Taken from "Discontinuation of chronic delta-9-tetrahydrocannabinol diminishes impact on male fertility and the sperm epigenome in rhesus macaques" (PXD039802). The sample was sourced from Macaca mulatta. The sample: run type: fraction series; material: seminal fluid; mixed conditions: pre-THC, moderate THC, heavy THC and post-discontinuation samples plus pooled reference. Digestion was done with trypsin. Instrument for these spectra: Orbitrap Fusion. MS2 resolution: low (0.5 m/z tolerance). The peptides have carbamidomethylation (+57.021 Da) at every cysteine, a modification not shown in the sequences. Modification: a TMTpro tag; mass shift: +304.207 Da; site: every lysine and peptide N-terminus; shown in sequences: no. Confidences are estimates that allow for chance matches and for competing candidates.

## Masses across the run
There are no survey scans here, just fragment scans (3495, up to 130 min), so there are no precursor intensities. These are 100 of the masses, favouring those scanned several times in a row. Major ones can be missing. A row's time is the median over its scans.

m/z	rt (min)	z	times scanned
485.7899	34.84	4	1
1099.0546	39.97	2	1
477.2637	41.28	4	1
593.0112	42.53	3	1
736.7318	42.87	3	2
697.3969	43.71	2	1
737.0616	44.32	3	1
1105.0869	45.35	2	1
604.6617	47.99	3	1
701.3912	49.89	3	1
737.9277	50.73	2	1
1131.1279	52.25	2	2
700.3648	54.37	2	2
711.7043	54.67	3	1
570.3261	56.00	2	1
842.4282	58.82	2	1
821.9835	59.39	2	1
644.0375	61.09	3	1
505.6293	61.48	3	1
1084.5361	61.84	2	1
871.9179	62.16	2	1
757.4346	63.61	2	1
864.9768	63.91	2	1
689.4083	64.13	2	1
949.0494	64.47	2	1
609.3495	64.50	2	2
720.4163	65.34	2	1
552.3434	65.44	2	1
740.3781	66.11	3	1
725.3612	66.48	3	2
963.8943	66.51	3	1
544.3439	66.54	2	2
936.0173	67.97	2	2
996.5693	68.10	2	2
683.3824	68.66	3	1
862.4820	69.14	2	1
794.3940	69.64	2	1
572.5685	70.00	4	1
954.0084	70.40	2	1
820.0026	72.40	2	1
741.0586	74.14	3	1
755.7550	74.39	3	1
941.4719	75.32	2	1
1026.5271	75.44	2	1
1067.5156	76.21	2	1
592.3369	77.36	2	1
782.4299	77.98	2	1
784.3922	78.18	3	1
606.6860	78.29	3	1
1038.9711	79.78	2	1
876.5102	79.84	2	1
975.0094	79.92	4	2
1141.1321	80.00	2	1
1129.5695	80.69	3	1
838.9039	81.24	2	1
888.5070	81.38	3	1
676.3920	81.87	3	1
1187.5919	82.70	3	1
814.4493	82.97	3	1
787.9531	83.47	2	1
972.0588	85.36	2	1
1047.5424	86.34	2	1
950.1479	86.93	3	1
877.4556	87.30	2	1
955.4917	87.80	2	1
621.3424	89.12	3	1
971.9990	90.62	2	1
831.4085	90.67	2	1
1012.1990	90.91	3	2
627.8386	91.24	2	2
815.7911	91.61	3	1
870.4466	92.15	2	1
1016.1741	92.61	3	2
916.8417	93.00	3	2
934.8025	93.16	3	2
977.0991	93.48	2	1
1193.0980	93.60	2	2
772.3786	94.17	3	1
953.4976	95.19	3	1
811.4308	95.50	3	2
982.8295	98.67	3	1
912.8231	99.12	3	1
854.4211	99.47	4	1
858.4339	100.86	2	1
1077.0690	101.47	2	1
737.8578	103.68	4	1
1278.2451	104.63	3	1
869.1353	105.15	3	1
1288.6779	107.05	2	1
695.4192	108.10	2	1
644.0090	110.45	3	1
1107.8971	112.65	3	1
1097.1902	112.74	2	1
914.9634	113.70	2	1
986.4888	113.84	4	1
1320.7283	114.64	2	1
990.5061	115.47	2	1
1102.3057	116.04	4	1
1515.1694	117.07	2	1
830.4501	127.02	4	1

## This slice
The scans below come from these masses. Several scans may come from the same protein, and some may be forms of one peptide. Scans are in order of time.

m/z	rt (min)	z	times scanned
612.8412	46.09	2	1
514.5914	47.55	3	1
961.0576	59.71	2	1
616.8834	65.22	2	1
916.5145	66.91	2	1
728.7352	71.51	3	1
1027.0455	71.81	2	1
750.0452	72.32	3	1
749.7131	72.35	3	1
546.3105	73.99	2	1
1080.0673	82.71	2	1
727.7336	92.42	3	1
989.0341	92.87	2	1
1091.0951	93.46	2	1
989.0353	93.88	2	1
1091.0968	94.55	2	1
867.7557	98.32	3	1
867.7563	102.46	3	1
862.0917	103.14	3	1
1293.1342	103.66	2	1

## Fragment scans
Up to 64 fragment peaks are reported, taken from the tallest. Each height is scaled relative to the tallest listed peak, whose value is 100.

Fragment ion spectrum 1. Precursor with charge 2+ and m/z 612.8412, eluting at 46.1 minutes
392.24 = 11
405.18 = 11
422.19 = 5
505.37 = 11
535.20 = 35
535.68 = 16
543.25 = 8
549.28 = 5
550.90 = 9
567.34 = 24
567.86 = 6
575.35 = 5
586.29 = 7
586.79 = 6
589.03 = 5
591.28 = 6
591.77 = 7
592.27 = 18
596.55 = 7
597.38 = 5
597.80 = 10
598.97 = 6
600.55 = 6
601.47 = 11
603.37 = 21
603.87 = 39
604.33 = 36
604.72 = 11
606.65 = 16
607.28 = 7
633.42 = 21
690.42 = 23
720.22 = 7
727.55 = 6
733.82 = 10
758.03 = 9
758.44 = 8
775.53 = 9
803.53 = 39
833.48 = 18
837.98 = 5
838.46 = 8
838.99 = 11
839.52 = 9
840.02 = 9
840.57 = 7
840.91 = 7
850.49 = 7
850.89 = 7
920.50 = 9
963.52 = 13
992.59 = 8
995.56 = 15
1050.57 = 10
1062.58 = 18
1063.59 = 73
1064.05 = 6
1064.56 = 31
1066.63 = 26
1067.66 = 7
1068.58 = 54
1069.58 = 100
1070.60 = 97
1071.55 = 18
Proposed sequence: SLQGICSR
Assignment confidence: 99%
Fragment matches:
422.19  y3
535.20  y4
592.27  y5
833.48  y7
392.24  b1
505.37  b2
633.42  b3
690.42  b4
803.53  b5
963.52  b6
1050.57  b7
405.18  y3-17
575.35  y5-17
775.53  a5
603.87  p-18^2+

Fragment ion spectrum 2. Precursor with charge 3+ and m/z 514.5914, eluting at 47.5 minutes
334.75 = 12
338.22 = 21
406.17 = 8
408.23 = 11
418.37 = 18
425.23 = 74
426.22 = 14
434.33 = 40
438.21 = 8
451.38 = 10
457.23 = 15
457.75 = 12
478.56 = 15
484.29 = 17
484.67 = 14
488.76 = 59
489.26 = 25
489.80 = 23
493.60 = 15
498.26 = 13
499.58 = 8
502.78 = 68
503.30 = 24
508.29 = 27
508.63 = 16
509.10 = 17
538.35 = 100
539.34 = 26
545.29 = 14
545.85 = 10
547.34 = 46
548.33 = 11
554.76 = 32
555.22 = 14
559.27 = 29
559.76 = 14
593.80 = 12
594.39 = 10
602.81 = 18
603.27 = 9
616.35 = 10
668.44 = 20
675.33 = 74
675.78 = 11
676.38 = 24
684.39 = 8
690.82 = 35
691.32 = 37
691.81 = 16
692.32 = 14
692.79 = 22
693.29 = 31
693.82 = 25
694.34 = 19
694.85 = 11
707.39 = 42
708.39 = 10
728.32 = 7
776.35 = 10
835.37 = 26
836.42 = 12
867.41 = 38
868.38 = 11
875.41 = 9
Proposed sequence: ELCCHLSYR
Assignment confidence: 99%
Fragment matches:
338.22  y2
425.23  y3
538.35  y4
675.33  y5
835.37  y6
418.37  y6^2+
498.26  y7^2+
554.76  y8^2+
547.34  b2
707.39  b3
867.41  b4
502.78  b5^2+
559.27  b6^2+
602.81  b7^2+
684.39  b8^2+
408.23  y3-17
406.17  a1
434.33  b4^2+ or b1
426.22  y3 iso1
539.34  y4 iso1
548.33  b2 iso1
708.39  b3 iso1
836.42  y6 iso1
868.38  b4 iso1

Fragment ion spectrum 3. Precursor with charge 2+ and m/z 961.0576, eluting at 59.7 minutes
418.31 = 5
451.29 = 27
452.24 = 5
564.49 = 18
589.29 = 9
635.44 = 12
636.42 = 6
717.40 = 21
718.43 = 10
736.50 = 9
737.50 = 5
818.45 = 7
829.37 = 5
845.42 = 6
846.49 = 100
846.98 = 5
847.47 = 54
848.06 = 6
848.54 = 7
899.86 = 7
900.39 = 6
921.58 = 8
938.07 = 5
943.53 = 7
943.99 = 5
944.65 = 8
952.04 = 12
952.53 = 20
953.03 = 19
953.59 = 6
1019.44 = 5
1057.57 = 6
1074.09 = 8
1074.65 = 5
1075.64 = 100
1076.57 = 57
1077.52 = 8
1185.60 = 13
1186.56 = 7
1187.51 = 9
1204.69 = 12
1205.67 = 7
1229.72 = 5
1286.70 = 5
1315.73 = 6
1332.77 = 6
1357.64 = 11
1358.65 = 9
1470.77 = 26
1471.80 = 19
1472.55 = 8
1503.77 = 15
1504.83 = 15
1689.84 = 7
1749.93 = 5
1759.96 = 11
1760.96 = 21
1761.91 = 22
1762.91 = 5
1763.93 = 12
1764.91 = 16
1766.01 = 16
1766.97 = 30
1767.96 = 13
Proposed sequence: LGNQEPGGQTALK
Assignment confidence: 99%
Fragment matches:
451.29  y1
564.49  y2
635.44  y3
736.50  y4
921.58  y6
1075.64  y8
1204.69  y9
1332.77  y10
1503.77  y12
418.31  b1
589.29  b3
717.40  b4
846.49  b5
943.53  b6
1057.57  b8
1185.60  b9
1286.70  b10
1357.64  b11
1470.77  b12
1315.73  y10-17
829.37  b5-17
818.45  a5
952.04  p-18^2+
953.03  p-17^2+
452.24  y1 iso1
636.42  y3 iso1
737.50  y4 iso1
1076.57  y8 iso1
1186.56  b9 iso1
1205.67  y9 iso1
1358.65  b11 iso1
1471.80  b12 iso1
1504.83  y12 iso1

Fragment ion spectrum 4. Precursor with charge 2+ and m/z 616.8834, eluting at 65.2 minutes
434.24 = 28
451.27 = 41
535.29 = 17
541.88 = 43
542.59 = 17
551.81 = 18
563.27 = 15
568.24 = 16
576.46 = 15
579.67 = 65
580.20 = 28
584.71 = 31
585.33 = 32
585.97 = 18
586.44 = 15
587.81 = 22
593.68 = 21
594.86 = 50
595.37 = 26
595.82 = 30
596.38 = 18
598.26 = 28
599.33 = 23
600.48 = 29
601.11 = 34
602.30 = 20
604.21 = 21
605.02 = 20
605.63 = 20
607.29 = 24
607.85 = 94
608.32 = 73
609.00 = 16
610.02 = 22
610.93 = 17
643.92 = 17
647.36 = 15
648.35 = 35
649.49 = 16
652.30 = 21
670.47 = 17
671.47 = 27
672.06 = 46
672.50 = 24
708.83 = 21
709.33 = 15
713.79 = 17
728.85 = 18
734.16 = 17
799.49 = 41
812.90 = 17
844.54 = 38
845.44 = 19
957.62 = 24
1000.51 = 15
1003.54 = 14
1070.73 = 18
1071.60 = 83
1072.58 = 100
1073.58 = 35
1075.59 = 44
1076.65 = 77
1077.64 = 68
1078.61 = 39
Proposed sequence: ETLPVLTR
Assignment confidence: 55%
Not ruled out: other, probability 45%
Fragment matches:
585.33  y5
799.49  y7
434.24  b1
535.29  b2
648.35  b3
844.54  b5
957.62  b6
607.85  p-18^2+
649.49  b3 iso1
845.44  b5 iso1

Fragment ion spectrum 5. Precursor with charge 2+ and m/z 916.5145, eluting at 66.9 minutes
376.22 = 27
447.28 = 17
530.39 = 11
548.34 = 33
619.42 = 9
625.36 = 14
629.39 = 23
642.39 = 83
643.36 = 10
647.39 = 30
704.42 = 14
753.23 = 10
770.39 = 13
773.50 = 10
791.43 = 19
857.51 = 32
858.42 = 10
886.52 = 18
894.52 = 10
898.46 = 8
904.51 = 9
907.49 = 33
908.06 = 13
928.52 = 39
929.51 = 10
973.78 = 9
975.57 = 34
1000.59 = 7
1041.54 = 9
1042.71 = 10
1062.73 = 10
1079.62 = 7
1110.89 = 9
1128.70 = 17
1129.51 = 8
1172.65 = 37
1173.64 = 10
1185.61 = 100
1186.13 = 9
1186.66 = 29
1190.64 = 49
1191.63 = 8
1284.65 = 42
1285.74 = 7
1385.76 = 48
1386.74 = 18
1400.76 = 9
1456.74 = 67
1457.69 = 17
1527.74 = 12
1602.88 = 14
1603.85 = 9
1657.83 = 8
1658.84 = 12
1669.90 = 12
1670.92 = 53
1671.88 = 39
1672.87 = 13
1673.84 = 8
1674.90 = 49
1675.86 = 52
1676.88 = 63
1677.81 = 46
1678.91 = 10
Proposed sequence: AATVGSLASQPLQER
Assignment confidence: 99%
Fragment matches:
642.39  y5
770.39  y6
857.51  y7
928.52  y8
1041.54  y9
1128.70  y10
1185.61  y11
1284.65  y12
1385.76  y13
1456.74  y14
376.22  b1
447.28  b2
548.34  b3
647.39  b4
704.42  b5
791.43  b6
904.51  b7
975.57  b8
1062.73  b9
1190.64  b10
1400.76  b12
1657.83  b14
625.36  y5-17
530.39  b3-18
629.39  b4-18
773.50  b6-18
886.52  b7-18
1172.65  b10-18
619.42  a4
907.49  p-18^2+
643.36  y5 iso1
858.42  y7 iso1
929.51  y8 iso1
1129.51  y10 iso1
1191.63  b10 iso1
1285.74  y12 iso1
1386.74  y13 iso1
1457.69  y14 iso1

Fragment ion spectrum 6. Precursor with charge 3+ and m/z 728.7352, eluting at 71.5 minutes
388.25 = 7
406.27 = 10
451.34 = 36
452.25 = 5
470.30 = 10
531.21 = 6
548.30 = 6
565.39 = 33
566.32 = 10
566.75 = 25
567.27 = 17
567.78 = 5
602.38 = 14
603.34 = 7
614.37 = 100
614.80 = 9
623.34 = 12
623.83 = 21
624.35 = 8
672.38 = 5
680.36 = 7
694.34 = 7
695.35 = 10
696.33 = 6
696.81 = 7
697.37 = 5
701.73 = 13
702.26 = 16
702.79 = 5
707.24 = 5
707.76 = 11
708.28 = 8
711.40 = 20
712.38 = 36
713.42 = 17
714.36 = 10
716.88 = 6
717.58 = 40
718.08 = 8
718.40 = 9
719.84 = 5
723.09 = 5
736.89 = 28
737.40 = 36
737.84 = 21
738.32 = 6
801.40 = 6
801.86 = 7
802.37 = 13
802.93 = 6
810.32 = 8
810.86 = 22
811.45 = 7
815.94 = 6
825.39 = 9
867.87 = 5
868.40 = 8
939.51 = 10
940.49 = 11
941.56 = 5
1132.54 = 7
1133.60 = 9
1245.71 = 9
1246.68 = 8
Proposed sequence: TPVSQEDALNLM[Oxidation]NK
Assignment confidence: 99%
Fragment matches:
451.34  y1
565.39  y2
712.38  y3
825.39  y4
939.51  y5
470.30  y5^2+
406.27  b1
602.38  b3
531.21  b7^2+
1132.54  b8
566.75  b8^2+
1245.71  b9
623.83  b9^2+
680.36  b10^2+
736.89  b11^2+
810.86  b12^2+
548.30  y2-17
694.34  y3-18
695.35  y3-17
614.37  b9-18^2+
801.40  b12-18^2+
452.25  y1 iso1
566.32  y2 iso1
603.34  b3 iso1
713.42  y3 iso1
1246.68  b9 iso1

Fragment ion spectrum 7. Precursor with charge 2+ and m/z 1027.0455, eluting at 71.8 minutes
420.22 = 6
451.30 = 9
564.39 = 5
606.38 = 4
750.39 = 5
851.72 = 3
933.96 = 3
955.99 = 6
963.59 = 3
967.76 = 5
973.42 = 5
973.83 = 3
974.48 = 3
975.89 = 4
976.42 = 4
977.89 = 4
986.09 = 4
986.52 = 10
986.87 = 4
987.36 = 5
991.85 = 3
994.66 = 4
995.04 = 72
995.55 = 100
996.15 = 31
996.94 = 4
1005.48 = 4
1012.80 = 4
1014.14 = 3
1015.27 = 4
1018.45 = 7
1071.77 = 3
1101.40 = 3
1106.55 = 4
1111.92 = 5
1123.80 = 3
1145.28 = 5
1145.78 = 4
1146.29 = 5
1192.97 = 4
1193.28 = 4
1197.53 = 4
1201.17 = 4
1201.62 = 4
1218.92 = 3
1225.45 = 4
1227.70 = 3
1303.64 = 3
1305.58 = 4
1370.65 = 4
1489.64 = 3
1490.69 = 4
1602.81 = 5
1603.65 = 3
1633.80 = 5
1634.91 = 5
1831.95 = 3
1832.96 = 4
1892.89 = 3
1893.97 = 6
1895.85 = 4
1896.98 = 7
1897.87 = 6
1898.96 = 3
Proposed sequence: DYTSGNM[Oxidation]LTGELK
Assignment confidence: 90%
Fragment matches:
451.30  y1
564.39  y2
750.39  y4
1633.80  y12
420.22  b1
1303.64  b9
1489.64  b11
1602.81  b12
1603.65  b12 iso1
1634.91  y12 iso1

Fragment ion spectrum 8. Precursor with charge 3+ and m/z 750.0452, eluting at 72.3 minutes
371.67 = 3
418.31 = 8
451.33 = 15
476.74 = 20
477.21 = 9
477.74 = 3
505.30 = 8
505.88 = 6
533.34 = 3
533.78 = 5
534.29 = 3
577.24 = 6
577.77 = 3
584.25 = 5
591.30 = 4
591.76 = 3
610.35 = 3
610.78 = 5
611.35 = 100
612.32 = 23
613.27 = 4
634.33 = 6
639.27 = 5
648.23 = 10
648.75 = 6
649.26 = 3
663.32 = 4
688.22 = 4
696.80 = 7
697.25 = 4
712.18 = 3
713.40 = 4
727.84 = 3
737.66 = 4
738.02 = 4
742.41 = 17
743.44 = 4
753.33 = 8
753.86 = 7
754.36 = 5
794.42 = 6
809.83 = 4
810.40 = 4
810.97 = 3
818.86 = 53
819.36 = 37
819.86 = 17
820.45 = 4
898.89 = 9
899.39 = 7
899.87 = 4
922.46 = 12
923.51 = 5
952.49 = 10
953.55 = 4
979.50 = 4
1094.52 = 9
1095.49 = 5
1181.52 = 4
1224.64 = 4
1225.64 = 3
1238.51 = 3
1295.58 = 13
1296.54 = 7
Proposed sequence: IDTCQGDSGGPLMCK at M+1
Assignment confidence: 99%
Fragment matches:
451.33  y1
611.35  y2
742.41  y3
371.67  y3^2+
952.49  y5
476.74  y5^2+
533.78  y7^2+
577.24  y8^2+
663.32  y10^2+
418.31  b1
533.34  b2
634.33  b3
794.42  b4
922.46  b5
979.50  b6
1094.52  b7
1181.52  b8
591.30  b8^2+
1238.51  b9
1295.58  b10
648.23  b10^2+
696.80  b11^2+
753.33  b12^2+
818.86  b13^2+
898.89  b14^2+
505.30  a2 or y6^2+
612.32  y2 iso1
743.44  y3 iso1
923.51  b5 iso1
953.55  y5 iso1
1095.49  b7 iso1
1296.54  b10 iso1

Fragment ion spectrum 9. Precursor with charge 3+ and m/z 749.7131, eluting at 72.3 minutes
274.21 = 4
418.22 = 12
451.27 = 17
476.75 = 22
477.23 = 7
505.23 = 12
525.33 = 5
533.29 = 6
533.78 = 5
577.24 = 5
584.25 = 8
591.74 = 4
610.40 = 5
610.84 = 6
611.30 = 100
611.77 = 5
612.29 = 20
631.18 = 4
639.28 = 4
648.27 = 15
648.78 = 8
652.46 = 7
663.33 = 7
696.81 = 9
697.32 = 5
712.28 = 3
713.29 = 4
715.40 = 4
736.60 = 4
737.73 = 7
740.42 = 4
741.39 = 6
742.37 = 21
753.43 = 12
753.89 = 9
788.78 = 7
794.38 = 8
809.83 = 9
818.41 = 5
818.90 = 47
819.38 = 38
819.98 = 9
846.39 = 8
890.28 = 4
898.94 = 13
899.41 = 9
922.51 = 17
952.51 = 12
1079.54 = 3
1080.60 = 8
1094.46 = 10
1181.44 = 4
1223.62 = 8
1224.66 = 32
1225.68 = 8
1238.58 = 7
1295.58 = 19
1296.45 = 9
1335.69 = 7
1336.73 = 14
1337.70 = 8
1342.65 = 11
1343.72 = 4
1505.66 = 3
Proposed sequence: IDTCQGDSGGPLMCK
Assignment confidence: 99%
Fragment matches:
451.27  y1
611.30  y2
742.37  y3
952.51  y5
476.75  y5^2+
533.78  y7^2+
577.24  y8^2+
663.33  y10^2+
418.22  b1
533.29  b2
794.38  b4
922.51  b5
1094.46  b7
1181.44  b8
1238.58  b9
1295.58  b10
648.27  b10^2+
696.81  b11^2+
1505.66  b12
753.43  b12^2+
818.90  b13^2+
898.94  b14^2+
610.84  b9-18^2+
639.28  b10-18^2+
809.83  b13-18^2+
505.23  y6^2+ or a2
1296.45  b10 iso1

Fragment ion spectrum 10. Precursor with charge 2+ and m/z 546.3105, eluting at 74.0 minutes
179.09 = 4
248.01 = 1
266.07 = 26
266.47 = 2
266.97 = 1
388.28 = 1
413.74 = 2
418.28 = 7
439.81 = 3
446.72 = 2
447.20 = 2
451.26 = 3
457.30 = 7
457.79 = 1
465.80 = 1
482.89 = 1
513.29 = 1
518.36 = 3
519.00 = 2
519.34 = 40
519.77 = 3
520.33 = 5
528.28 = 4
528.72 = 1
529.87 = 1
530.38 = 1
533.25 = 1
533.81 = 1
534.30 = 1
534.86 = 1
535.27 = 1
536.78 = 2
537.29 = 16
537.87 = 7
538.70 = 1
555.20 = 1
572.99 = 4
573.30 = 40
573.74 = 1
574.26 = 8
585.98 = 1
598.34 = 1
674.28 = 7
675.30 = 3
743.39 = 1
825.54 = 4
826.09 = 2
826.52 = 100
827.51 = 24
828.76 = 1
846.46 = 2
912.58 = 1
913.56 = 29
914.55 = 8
Proposed sequence: ITPPISC
Assignment confidence: 95%
Fragment matches:
179.09  y1
266.07  y2
573.30  y5
674.28  y6
418.28  b1
519.34  b2
826.52  b5
913.56  b6
537.29  p-18^2+
675.30  y6 iso1
827.51  b5 iso1
914.55  b6 iso1

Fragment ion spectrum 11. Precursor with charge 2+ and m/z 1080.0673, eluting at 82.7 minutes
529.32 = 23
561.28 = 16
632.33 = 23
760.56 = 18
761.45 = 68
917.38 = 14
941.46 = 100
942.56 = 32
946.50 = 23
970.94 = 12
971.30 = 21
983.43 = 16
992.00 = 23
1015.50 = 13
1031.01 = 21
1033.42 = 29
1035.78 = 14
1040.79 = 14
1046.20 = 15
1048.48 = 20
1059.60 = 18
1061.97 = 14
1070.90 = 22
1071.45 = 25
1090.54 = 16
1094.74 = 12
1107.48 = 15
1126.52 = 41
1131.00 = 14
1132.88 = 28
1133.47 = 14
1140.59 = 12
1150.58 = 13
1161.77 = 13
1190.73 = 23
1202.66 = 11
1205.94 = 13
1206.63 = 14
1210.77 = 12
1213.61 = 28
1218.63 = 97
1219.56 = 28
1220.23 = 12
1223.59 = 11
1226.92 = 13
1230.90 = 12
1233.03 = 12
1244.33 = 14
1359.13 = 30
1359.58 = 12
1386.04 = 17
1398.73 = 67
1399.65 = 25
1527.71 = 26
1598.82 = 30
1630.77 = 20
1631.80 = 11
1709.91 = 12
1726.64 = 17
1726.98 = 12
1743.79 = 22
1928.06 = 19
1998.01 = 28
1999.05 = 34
Proposed sequence: QQAEGQSGQPWELALGR
Assignment confidence: 99%
Fragment matches:
529.32  y5
941.46  y8
1126.52  y10
1213.61  y11
1398.73  y13
1527.71  y14
1598.82  y15
561.28  b2
632.33  b3
761.45  b4
946.50  b6
1033.42  b7
1090.54  b8
1218.63  b9
1630.77  b12
1743.79  b13
1928.06  b15
1015.50  b7-18
1070.90  p-18^2+
942.56  y8 iso1
1219.56  b9 iso1
1399.65  y13 iso1
1631.80  b12 iso1

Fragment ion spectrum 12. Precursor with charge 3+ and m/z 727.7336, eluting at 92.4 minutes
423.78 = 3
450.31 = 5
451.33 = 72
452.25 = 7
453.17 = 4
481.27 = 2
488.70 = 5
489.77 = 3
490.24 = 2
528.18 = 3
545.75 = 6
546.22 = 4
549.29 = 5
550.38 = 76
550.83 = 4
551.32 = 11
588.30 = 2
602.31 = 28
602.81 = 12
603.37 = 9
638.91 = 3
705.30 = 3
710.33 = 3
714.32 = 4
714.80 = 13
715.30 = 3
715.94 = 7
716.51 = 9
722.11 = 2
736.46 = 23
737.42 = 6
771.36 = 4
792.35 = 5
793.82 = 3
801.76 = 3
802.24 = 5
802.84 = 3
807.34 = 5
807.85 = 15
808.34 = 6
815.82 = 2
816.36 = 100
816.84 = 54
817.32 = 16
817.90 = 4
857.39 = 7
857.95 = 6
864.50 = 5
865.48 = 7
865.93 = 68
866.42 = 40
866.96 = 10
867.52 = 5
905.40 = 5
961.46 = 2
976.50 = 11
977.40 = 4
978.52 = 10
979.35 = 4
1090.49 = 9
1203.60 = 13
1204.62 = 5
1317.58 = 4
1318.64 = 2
Proposed sequence: QEDDLANINQWVK
Assignment confidence: 99%
Fragment matches:
451.33  y1
550.38  y2
736.46  y3
864.50  y4
978.52  y5
638.91  y8^2+
792.35  b4
905.40  b5
976.50  b6
488.70  b6^2+
1090.49  b7
545.75  b7^2+
1203.60  b8
602.31  b8^2+
1317.58  b9
816.36  b11^2+
865.93  b12^2+
714.80  b10-18^2+ or b10-17^2+
807.85  b11-18^2+ or b11-17^2+
452.25  y1 iso1
737.42  y3 iso1
977.40  b6 iso1
979.35  y5 iso1
1204.62  b8 iso1
1318.64  b9 iso1

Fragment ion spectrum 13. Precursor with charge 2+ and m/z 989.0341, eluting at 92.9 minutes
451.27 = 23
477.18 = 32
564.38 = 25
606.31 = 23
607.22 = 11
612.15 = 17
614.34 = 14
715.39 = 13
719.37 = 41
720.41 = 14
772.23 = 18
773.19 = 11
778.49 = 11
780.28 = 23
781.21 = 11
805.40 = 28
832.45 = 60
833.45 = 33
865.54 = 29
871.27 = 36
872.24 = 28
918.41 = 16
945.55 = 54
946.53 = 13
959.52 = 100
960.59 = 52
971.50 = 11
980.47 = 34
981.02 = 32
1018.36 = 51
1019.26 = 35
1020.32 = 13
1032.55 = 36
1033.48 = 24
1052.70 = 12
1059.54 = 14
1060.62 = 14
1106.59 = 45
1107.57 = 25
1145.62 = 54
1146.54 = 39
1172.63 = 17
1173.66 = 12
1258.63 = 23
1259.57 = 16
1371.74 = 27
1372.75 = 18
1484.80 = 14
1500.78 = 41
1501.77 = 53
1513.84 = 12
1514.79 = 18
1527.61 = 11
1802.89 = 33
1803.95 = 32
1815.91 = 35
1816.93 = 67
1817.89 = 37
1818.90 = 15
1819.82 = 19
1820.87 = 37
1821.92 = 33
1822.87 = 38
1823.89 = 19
Proposed sequence: GDELILNLNNISSDR
Assignment confidence: 99%
Fragment matches:
805.40  y7
918.41  y8
1032.55  y9
1145.62  y10
1258.63  y11
1371.74  y12
1500.78  y13
477.18  b2
606.31  b3
719.37  b4
832.45  b5
945.55  b6
1059.54  b7
1172.63  b8
1513.84  b11
1802.89  b14
564.38  y10-18^2+
980.47  p-18^2+
607.22  b3 iso1
720.41  b4 iso1
833.45  b5 iso1
946.53  b6 iso1
1033.48  y9 iso1
1146.54  y10 iso1
1173.66  b8 iso1
1259.57  y11 iso1
1372.75  y12 iso1
1803.95  b14 iso1

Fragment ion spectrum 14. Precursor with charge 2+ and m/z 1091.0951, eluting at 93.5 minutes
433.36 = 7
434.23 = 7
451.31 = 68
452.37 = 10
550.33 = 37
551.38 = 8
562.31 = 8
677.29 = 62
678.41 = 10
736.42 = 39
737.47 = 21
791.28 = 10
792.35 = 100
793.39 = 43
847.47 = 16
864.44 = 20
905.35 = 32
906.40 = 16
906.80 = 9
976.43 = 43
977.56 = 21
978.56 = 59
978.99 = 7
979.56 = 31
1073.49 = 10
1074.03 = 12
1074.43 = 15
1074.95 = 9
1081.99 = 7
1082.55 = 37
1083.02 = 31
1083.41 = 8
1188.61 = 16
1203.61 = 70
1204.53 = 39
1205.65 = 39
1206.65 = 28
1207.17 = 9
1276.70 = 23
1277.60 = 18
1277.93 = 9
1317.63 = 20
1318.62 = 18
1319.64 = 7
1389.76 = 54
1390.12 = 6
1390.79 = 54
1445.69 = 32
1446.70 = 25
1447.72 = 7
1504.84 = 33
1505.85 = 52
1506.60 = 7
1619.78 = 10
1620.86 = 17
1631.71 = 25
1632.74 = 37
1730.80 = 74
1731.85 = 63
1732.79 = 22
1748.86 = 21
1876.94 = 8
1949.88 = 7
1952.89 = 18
The same neutral mass as scan 12, in a different charge state. Shared peaks include that scan's b6, b8, b9, y1, y2, y3, y4 and y5.
Proposed sequence: QEDDLANINQWVK
Assignment confidence: 99%
Fragment matches:
451.31  y1
550.33  y2
736.42  y3
864.44  y4
978.56  y5
1205.65  y7
1276.70  y8
1389.76  y9
1504.84  y10
1619.78  y11
1748.86  y12
562.31  b2
677.29  b3
792.35  b4
905.35  b5
976.43  b6
1203.61  b8
1317.63  b9
1445.69  b10
1631.71  b11
1730.80  b12
434.23  y1-17
847.47  y4-17
1188.61  y7-17
1073.49  b7-17
1081.99  p-18^2+
1083.02  p-17^2+
452.37  y1 iso1
551.38  y2 iso1
678.41  b3 iso1
737.47  y3 iso1
793.39  b4 iso1
906.40  b5 iso1
977.56  b6 iso1
1204.53  b8 iso1
1206.65  y7 iso1
1277.60  y8 iso1
1318.62  b9 iso1
1446.70  b10 iso1
1731.85  b12 iso1

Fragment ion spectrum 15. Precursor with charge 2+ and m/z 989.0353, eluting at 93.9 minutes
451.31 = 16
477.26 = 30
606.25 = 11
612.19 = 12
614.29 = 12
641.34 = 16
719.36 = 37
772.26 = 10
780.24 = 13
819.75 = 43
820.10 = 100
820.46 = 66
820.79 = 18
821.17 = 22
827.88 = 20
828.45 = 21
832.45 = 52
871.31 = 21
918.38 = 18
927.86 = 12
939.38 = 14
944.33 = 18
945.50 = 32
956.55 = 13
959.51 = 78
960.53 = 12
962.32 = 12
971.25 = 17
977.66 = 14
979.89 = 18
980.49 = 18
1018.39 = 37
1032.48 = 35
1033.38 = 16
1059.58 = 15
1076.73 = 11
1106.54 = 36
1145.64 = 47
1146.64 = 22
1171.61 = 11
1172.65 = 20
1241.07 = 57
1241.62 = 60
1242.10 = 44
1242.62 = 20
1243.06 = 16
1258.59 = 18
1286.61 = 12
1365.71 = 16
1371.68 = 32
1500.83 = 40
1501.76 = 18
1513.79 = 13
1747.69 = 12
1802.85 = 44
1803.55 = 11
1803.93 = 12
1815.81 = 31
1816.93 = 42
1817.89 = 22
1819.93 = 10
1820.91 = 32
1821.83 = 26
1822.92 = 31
The same precursor as scan 13. The peaks in common include scan 13's b11, b14, y8, y9, y10, y11, y12 and y13.
Proposed sequence: GDELILNLNNISSDR
Assignment confidence: 99%
Fragment matches:
918.38  y8
1032.48  y9
1145.64  y10
1258.59  y11
1371.68  y12
1500.83  y13
477.26  b2
606.25  b3
719.36  b4
832.45  b5
945.50  b6
1059.58  b7
1172.65  b8
1286.61  b9
1513.79  b11
1802.85  b14
1241.62  y11-17
979.89  p-18^2+
1033.38  y9 iso1
1146.64  y10 iso1
1501.76  y13 iso1

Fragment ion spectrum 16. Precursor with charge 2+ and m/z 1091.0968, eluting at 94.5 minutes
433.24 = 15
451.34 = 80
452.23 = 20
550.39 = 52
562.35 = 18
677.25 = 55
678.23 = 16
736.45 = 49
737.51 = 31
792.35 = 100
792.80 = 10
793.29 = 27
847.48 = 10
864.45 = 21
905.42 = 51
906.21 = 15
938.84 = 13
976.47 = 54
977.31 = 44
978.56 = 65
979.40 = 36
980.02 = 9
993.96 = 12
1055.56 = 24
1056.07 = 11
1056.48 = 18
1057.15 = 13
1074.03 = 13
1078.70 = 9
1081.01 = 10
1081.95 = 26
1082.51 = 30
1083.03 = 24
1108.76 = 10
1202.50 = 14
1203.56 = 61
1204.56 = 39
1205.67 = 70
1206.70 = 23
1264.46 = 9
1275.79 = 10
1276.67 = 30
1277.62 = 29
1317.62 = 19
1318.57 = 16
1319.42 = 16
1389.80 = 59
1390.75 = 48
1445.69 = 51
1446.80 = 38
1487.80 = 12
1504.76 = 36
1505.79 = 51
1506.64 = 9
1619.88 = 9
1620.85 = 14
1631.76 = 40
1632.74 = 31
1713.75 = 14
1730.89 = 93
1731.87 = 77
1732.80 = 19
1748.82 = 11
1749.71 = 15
The same neutral mass as scan 12, in a different charge state, but 2 min later. Shared peaks include scan 12's b6, b8, b9, y1, y2, y3, y4 and y5.
Proposed sequence: QEDDLANINQWVK
Assignment confidence: 99%
Fragment matches:
451.34  y1
550.39  y2
736.45  y3
864.45  y4
978.56  y5
1205.67  y7
1276.67  y8
1389.80  y9
1504.76  y10
1619.88  y11
1748.82  y12
433.24  b1
562.35  b2
677.25  b3
792.35  b4
905.42  b5
976.47  b6
1203.56  b8
1317.62  b9
1445.69  b10
1631.76  b11
1730.89  b12
847.48  y4-17
1487.80  y10-17
1713.75  b12-17
1081.95  p-18^2+
452.23  y1 iso1
678.23  b3 iso1
979.40  y5 iso1
1204.56  b8 iso1
1206.70  y7 iso1
1277.62  y8 iso1
1318.57  b9 iso1
1390.75  y9 iso1
1446.80  b10 iso1
1632.74  b11 iso1
1731.87  b12 iso1

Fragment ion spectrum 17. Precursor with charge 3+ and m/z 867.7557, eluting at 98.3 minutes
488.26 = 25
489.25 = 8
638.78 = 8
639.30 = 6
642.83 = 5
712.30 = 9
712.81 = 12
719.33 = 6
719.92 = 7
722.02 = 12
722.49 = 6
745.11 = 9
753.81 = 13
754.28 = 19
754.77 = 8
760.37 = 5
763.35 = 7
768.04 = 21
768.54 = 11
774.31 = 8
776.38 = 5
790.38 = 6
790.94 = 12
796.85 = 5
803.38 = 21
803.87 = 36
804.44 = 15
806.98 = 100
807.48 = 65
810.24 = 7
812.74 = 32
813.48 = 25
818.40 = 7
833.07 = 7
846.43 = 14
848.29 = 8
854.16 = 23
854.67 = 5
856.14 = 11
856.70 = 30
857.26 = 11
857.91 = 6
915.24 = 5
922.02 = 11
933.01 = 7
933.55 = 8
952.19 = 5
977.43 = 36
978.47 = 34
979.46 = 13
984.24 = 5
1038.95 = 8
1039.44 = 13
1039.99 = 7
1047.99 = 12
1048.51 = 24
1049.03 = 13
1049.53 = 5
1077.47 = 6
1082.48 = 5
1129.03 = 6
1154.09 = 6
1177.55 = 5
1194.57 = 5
Proposed sequence: no confident match

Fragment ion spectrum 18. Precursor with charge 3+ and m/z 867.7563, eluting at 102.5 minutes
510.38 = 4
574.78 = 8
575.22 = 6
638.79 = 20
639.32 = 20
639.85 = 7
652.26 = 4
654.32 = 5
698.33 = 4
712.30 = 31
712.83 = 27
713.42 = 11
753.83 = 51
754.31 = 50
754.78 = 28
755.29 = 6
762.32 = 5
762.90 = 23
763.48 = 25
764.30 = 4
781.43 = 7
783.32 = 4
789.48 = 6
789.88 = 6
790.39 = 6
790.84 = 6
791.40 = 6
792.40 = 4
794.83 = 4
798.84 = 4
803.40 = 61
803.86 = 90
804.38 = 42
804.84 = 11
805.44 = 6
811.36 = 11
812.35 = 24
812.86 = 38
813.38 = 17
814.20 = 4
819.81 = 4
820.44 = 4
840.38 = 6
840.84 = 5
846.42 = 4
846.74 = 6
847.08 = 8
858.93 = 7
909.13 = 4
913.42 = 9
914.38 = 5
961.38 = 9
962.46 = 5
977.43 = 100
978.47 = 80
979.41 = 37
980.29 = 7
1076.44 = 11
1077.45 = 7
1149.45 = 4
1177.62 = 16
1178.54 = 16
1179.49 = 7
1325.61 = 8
Proposed sequence: DSFHLDEQFTVPVEM[Oxidation]MQAR at M+1
Assignment confidence: 85%
Not ruled out: other, probability 15%
Fragment matches:
652.26  y5
781.43  y6
977.43  y8
1076.44  y9
1177.62  y10
654.32  b3
574.78  b7^2+
638.79  b8^2+
712.30  b9^2+
762.90  b10^2+
812.86  b11^2+
753.83  b10-18^2+
803.40  b11-18^2+
978.47  y8 iso1
1077.45  y9 iso1

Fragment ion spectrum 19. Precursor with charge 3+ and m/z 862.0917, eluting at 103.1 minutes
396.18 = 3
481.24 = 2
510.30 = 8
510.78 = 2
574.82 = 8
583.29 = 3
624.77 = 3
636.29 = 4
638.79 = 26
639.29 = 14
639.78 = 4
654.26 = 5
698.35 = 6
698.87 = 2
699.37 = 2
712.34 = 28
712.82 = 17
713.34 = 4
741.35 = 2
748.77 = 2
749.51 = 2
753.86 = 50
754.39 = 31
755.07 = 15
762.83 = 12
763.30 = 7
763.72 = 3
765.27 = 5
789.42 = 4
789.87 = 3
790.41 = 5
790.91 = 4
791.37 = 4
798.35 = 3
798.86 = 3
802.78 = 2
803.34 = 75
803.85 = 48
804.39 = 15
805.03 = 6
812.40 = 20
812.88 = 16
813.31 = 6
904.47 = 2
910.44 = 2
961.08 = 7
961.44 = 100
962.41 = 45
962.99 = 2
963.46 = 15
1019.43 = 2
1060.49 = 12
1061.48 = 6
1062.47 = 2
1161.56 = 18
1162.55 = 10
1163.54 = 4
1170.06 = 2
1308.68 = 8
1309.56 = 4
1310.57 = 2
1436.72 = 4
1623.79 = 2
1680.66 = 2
Proposed sequence: DSFHLDEQFTVPVEMMQAR
Assignment confidence: 99%
Fragment matches:
765.27  y6
961.44  y8
481.24  y8^2+
1060.49  y9
1161.56  y10
1308.68  y11
1436.72  y12
1680.66  y14
654.26  b3
396.18  b4^2+
904.47  b5
1019.43  b6
510.30  b6^2+
574.82  b7^2+
638.79  b8^2+
712.34  b9^2+
762.83  b10^2+
1623.79  b11
812.40  b11^2+
910.44  b13^2+
753.86  b10-18^2+
803.34  b11-18^2+
962.41  y8 iso1
1061.48  y9 iso1
1162.55  y10 iso1
1309.56  y11 iso1

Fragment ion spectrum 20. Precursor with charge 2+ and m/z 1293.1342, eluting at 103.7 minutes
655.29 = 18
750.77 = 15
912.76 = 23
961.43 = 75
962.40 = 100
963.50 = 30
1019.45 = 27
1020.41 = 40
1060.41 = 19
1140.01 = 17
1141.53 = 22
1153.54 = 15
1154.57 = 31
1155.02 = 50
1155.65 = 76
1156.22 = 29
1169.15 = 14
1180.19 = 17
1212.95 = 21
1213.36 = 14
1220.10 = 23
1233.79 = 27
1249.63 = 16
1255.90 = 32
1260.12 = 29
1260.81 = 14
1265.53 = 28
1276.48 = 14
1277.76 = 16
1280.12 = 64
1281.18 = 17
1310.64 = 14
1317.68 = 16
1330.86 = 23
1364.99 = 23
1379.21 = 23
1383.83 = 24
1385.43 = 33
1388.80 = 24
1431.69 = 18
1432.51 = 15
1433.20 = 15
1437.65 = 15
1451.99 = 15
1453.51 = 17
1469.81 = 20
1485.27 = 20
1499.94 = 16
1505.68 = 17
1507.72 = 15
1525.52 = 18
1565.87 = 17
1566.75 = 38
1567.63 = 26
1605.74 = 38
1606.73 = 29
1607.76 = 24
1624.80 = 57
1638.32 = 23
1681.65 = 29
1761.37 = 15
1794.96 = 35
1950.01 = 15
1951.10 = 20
Against scan 19, this peptide measures about 1.00 Da heavier. Recurring here: scan 19's b6, y8 and y9.
Proposed sequence: DSFHLDEQ[Deamidated]FTVPVEMMQAR
Assignment confidence: 70%
Not ruled out: other, probability 30%
Fragment matches:
961.43  y8
1060.41  y9
1437.65  y12
1566.75  y13
1681.65  y14
1794.96  y15
1019.45  b6
1624.80  b11
1950.01  b14
1507.72  b10-18
1249.63  a8
1567.63  y13 iso1
1951.10  b14 iso1

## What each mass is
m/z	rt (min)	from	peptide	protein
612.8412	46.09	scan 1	SLQGICSR	SERPINF2
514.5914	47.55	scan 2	ELCCHLSYR	VNN2
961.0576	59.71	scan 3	LGNQEPGGQTALK	SERPINF2
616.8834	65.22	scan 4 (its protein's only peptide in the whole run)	ETLPVLTR (uncertain)	YOD1, if the peptide is right (rests on one peptide)
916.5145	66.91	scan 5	AATVGSLASQPLQER	APOE
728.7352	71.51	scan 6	TPVSQEDALNLM[Oxidation]NK	VNN2
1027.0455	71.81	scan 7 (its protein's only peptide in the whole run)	DYTSGNM[Oxidation]LTGELK	WARS1 (rests on one peptide)
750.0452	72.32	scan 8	IDTCQGDSGGPLMCK at M+1	ACR
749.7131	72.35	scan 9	IDTCQGDSGGPLMCK	ACR
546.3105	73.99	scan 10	ITPPISC	ACR
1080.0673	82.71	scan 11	QQAEGQSGQPWELALGR	APOE
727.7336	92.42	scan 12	QEDDLANINQWVK	SERPINF2
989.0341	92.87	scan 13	GDELILNLNNISSDR	BPIFB1
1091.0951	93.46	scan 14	QEDDLANINQWVK	SERPINF2
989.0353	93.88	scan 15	GDELILNLNNISSDR	BPIFB1
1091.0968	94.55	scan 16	QEDDLANINQWVK	SERPINF2
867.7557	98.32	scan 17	unknown	-
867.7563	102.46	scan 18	DSFHLDEQFTVPVEM[Oxidation]MQAR at M+1	SERPINF2
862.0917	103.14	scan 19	DSFHLDEQFTVPVEMMQAR	SERPINF2
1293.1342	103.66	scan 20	DSFHLDEQ[Deamidated]FTVPVEMMQAR (uncertain)	SERPINF2, if the peptide is right

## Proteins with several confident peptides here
- Scans 1, 3, 12, 14, 16, 18 and 19: 4 peptides of Serpin family F member 2 (SERPINF2, F7BTD3). These scans cover residues 155-175, 300-312 and 356-374 of its 594 residues. Scan 20 may belong here too.
- Scans 2 and 6: 2 peptides of Vanin 2 (VNN2, A0A5F7ZPM4). These scans cover residues 43-56 and 364-372 of its 520 residues.
- Scans 5 and 11: 2 peptides of Apolipoprotein E (APOE, Q28502). These scans cover residues 34-50 and 191-205 of its 295 residues.
- Scans 8, 9 and 10: 2 peptides of Acrosin (ACR, F7G426). These scans cover residues 148-154 and 233-247 of its 419 residues.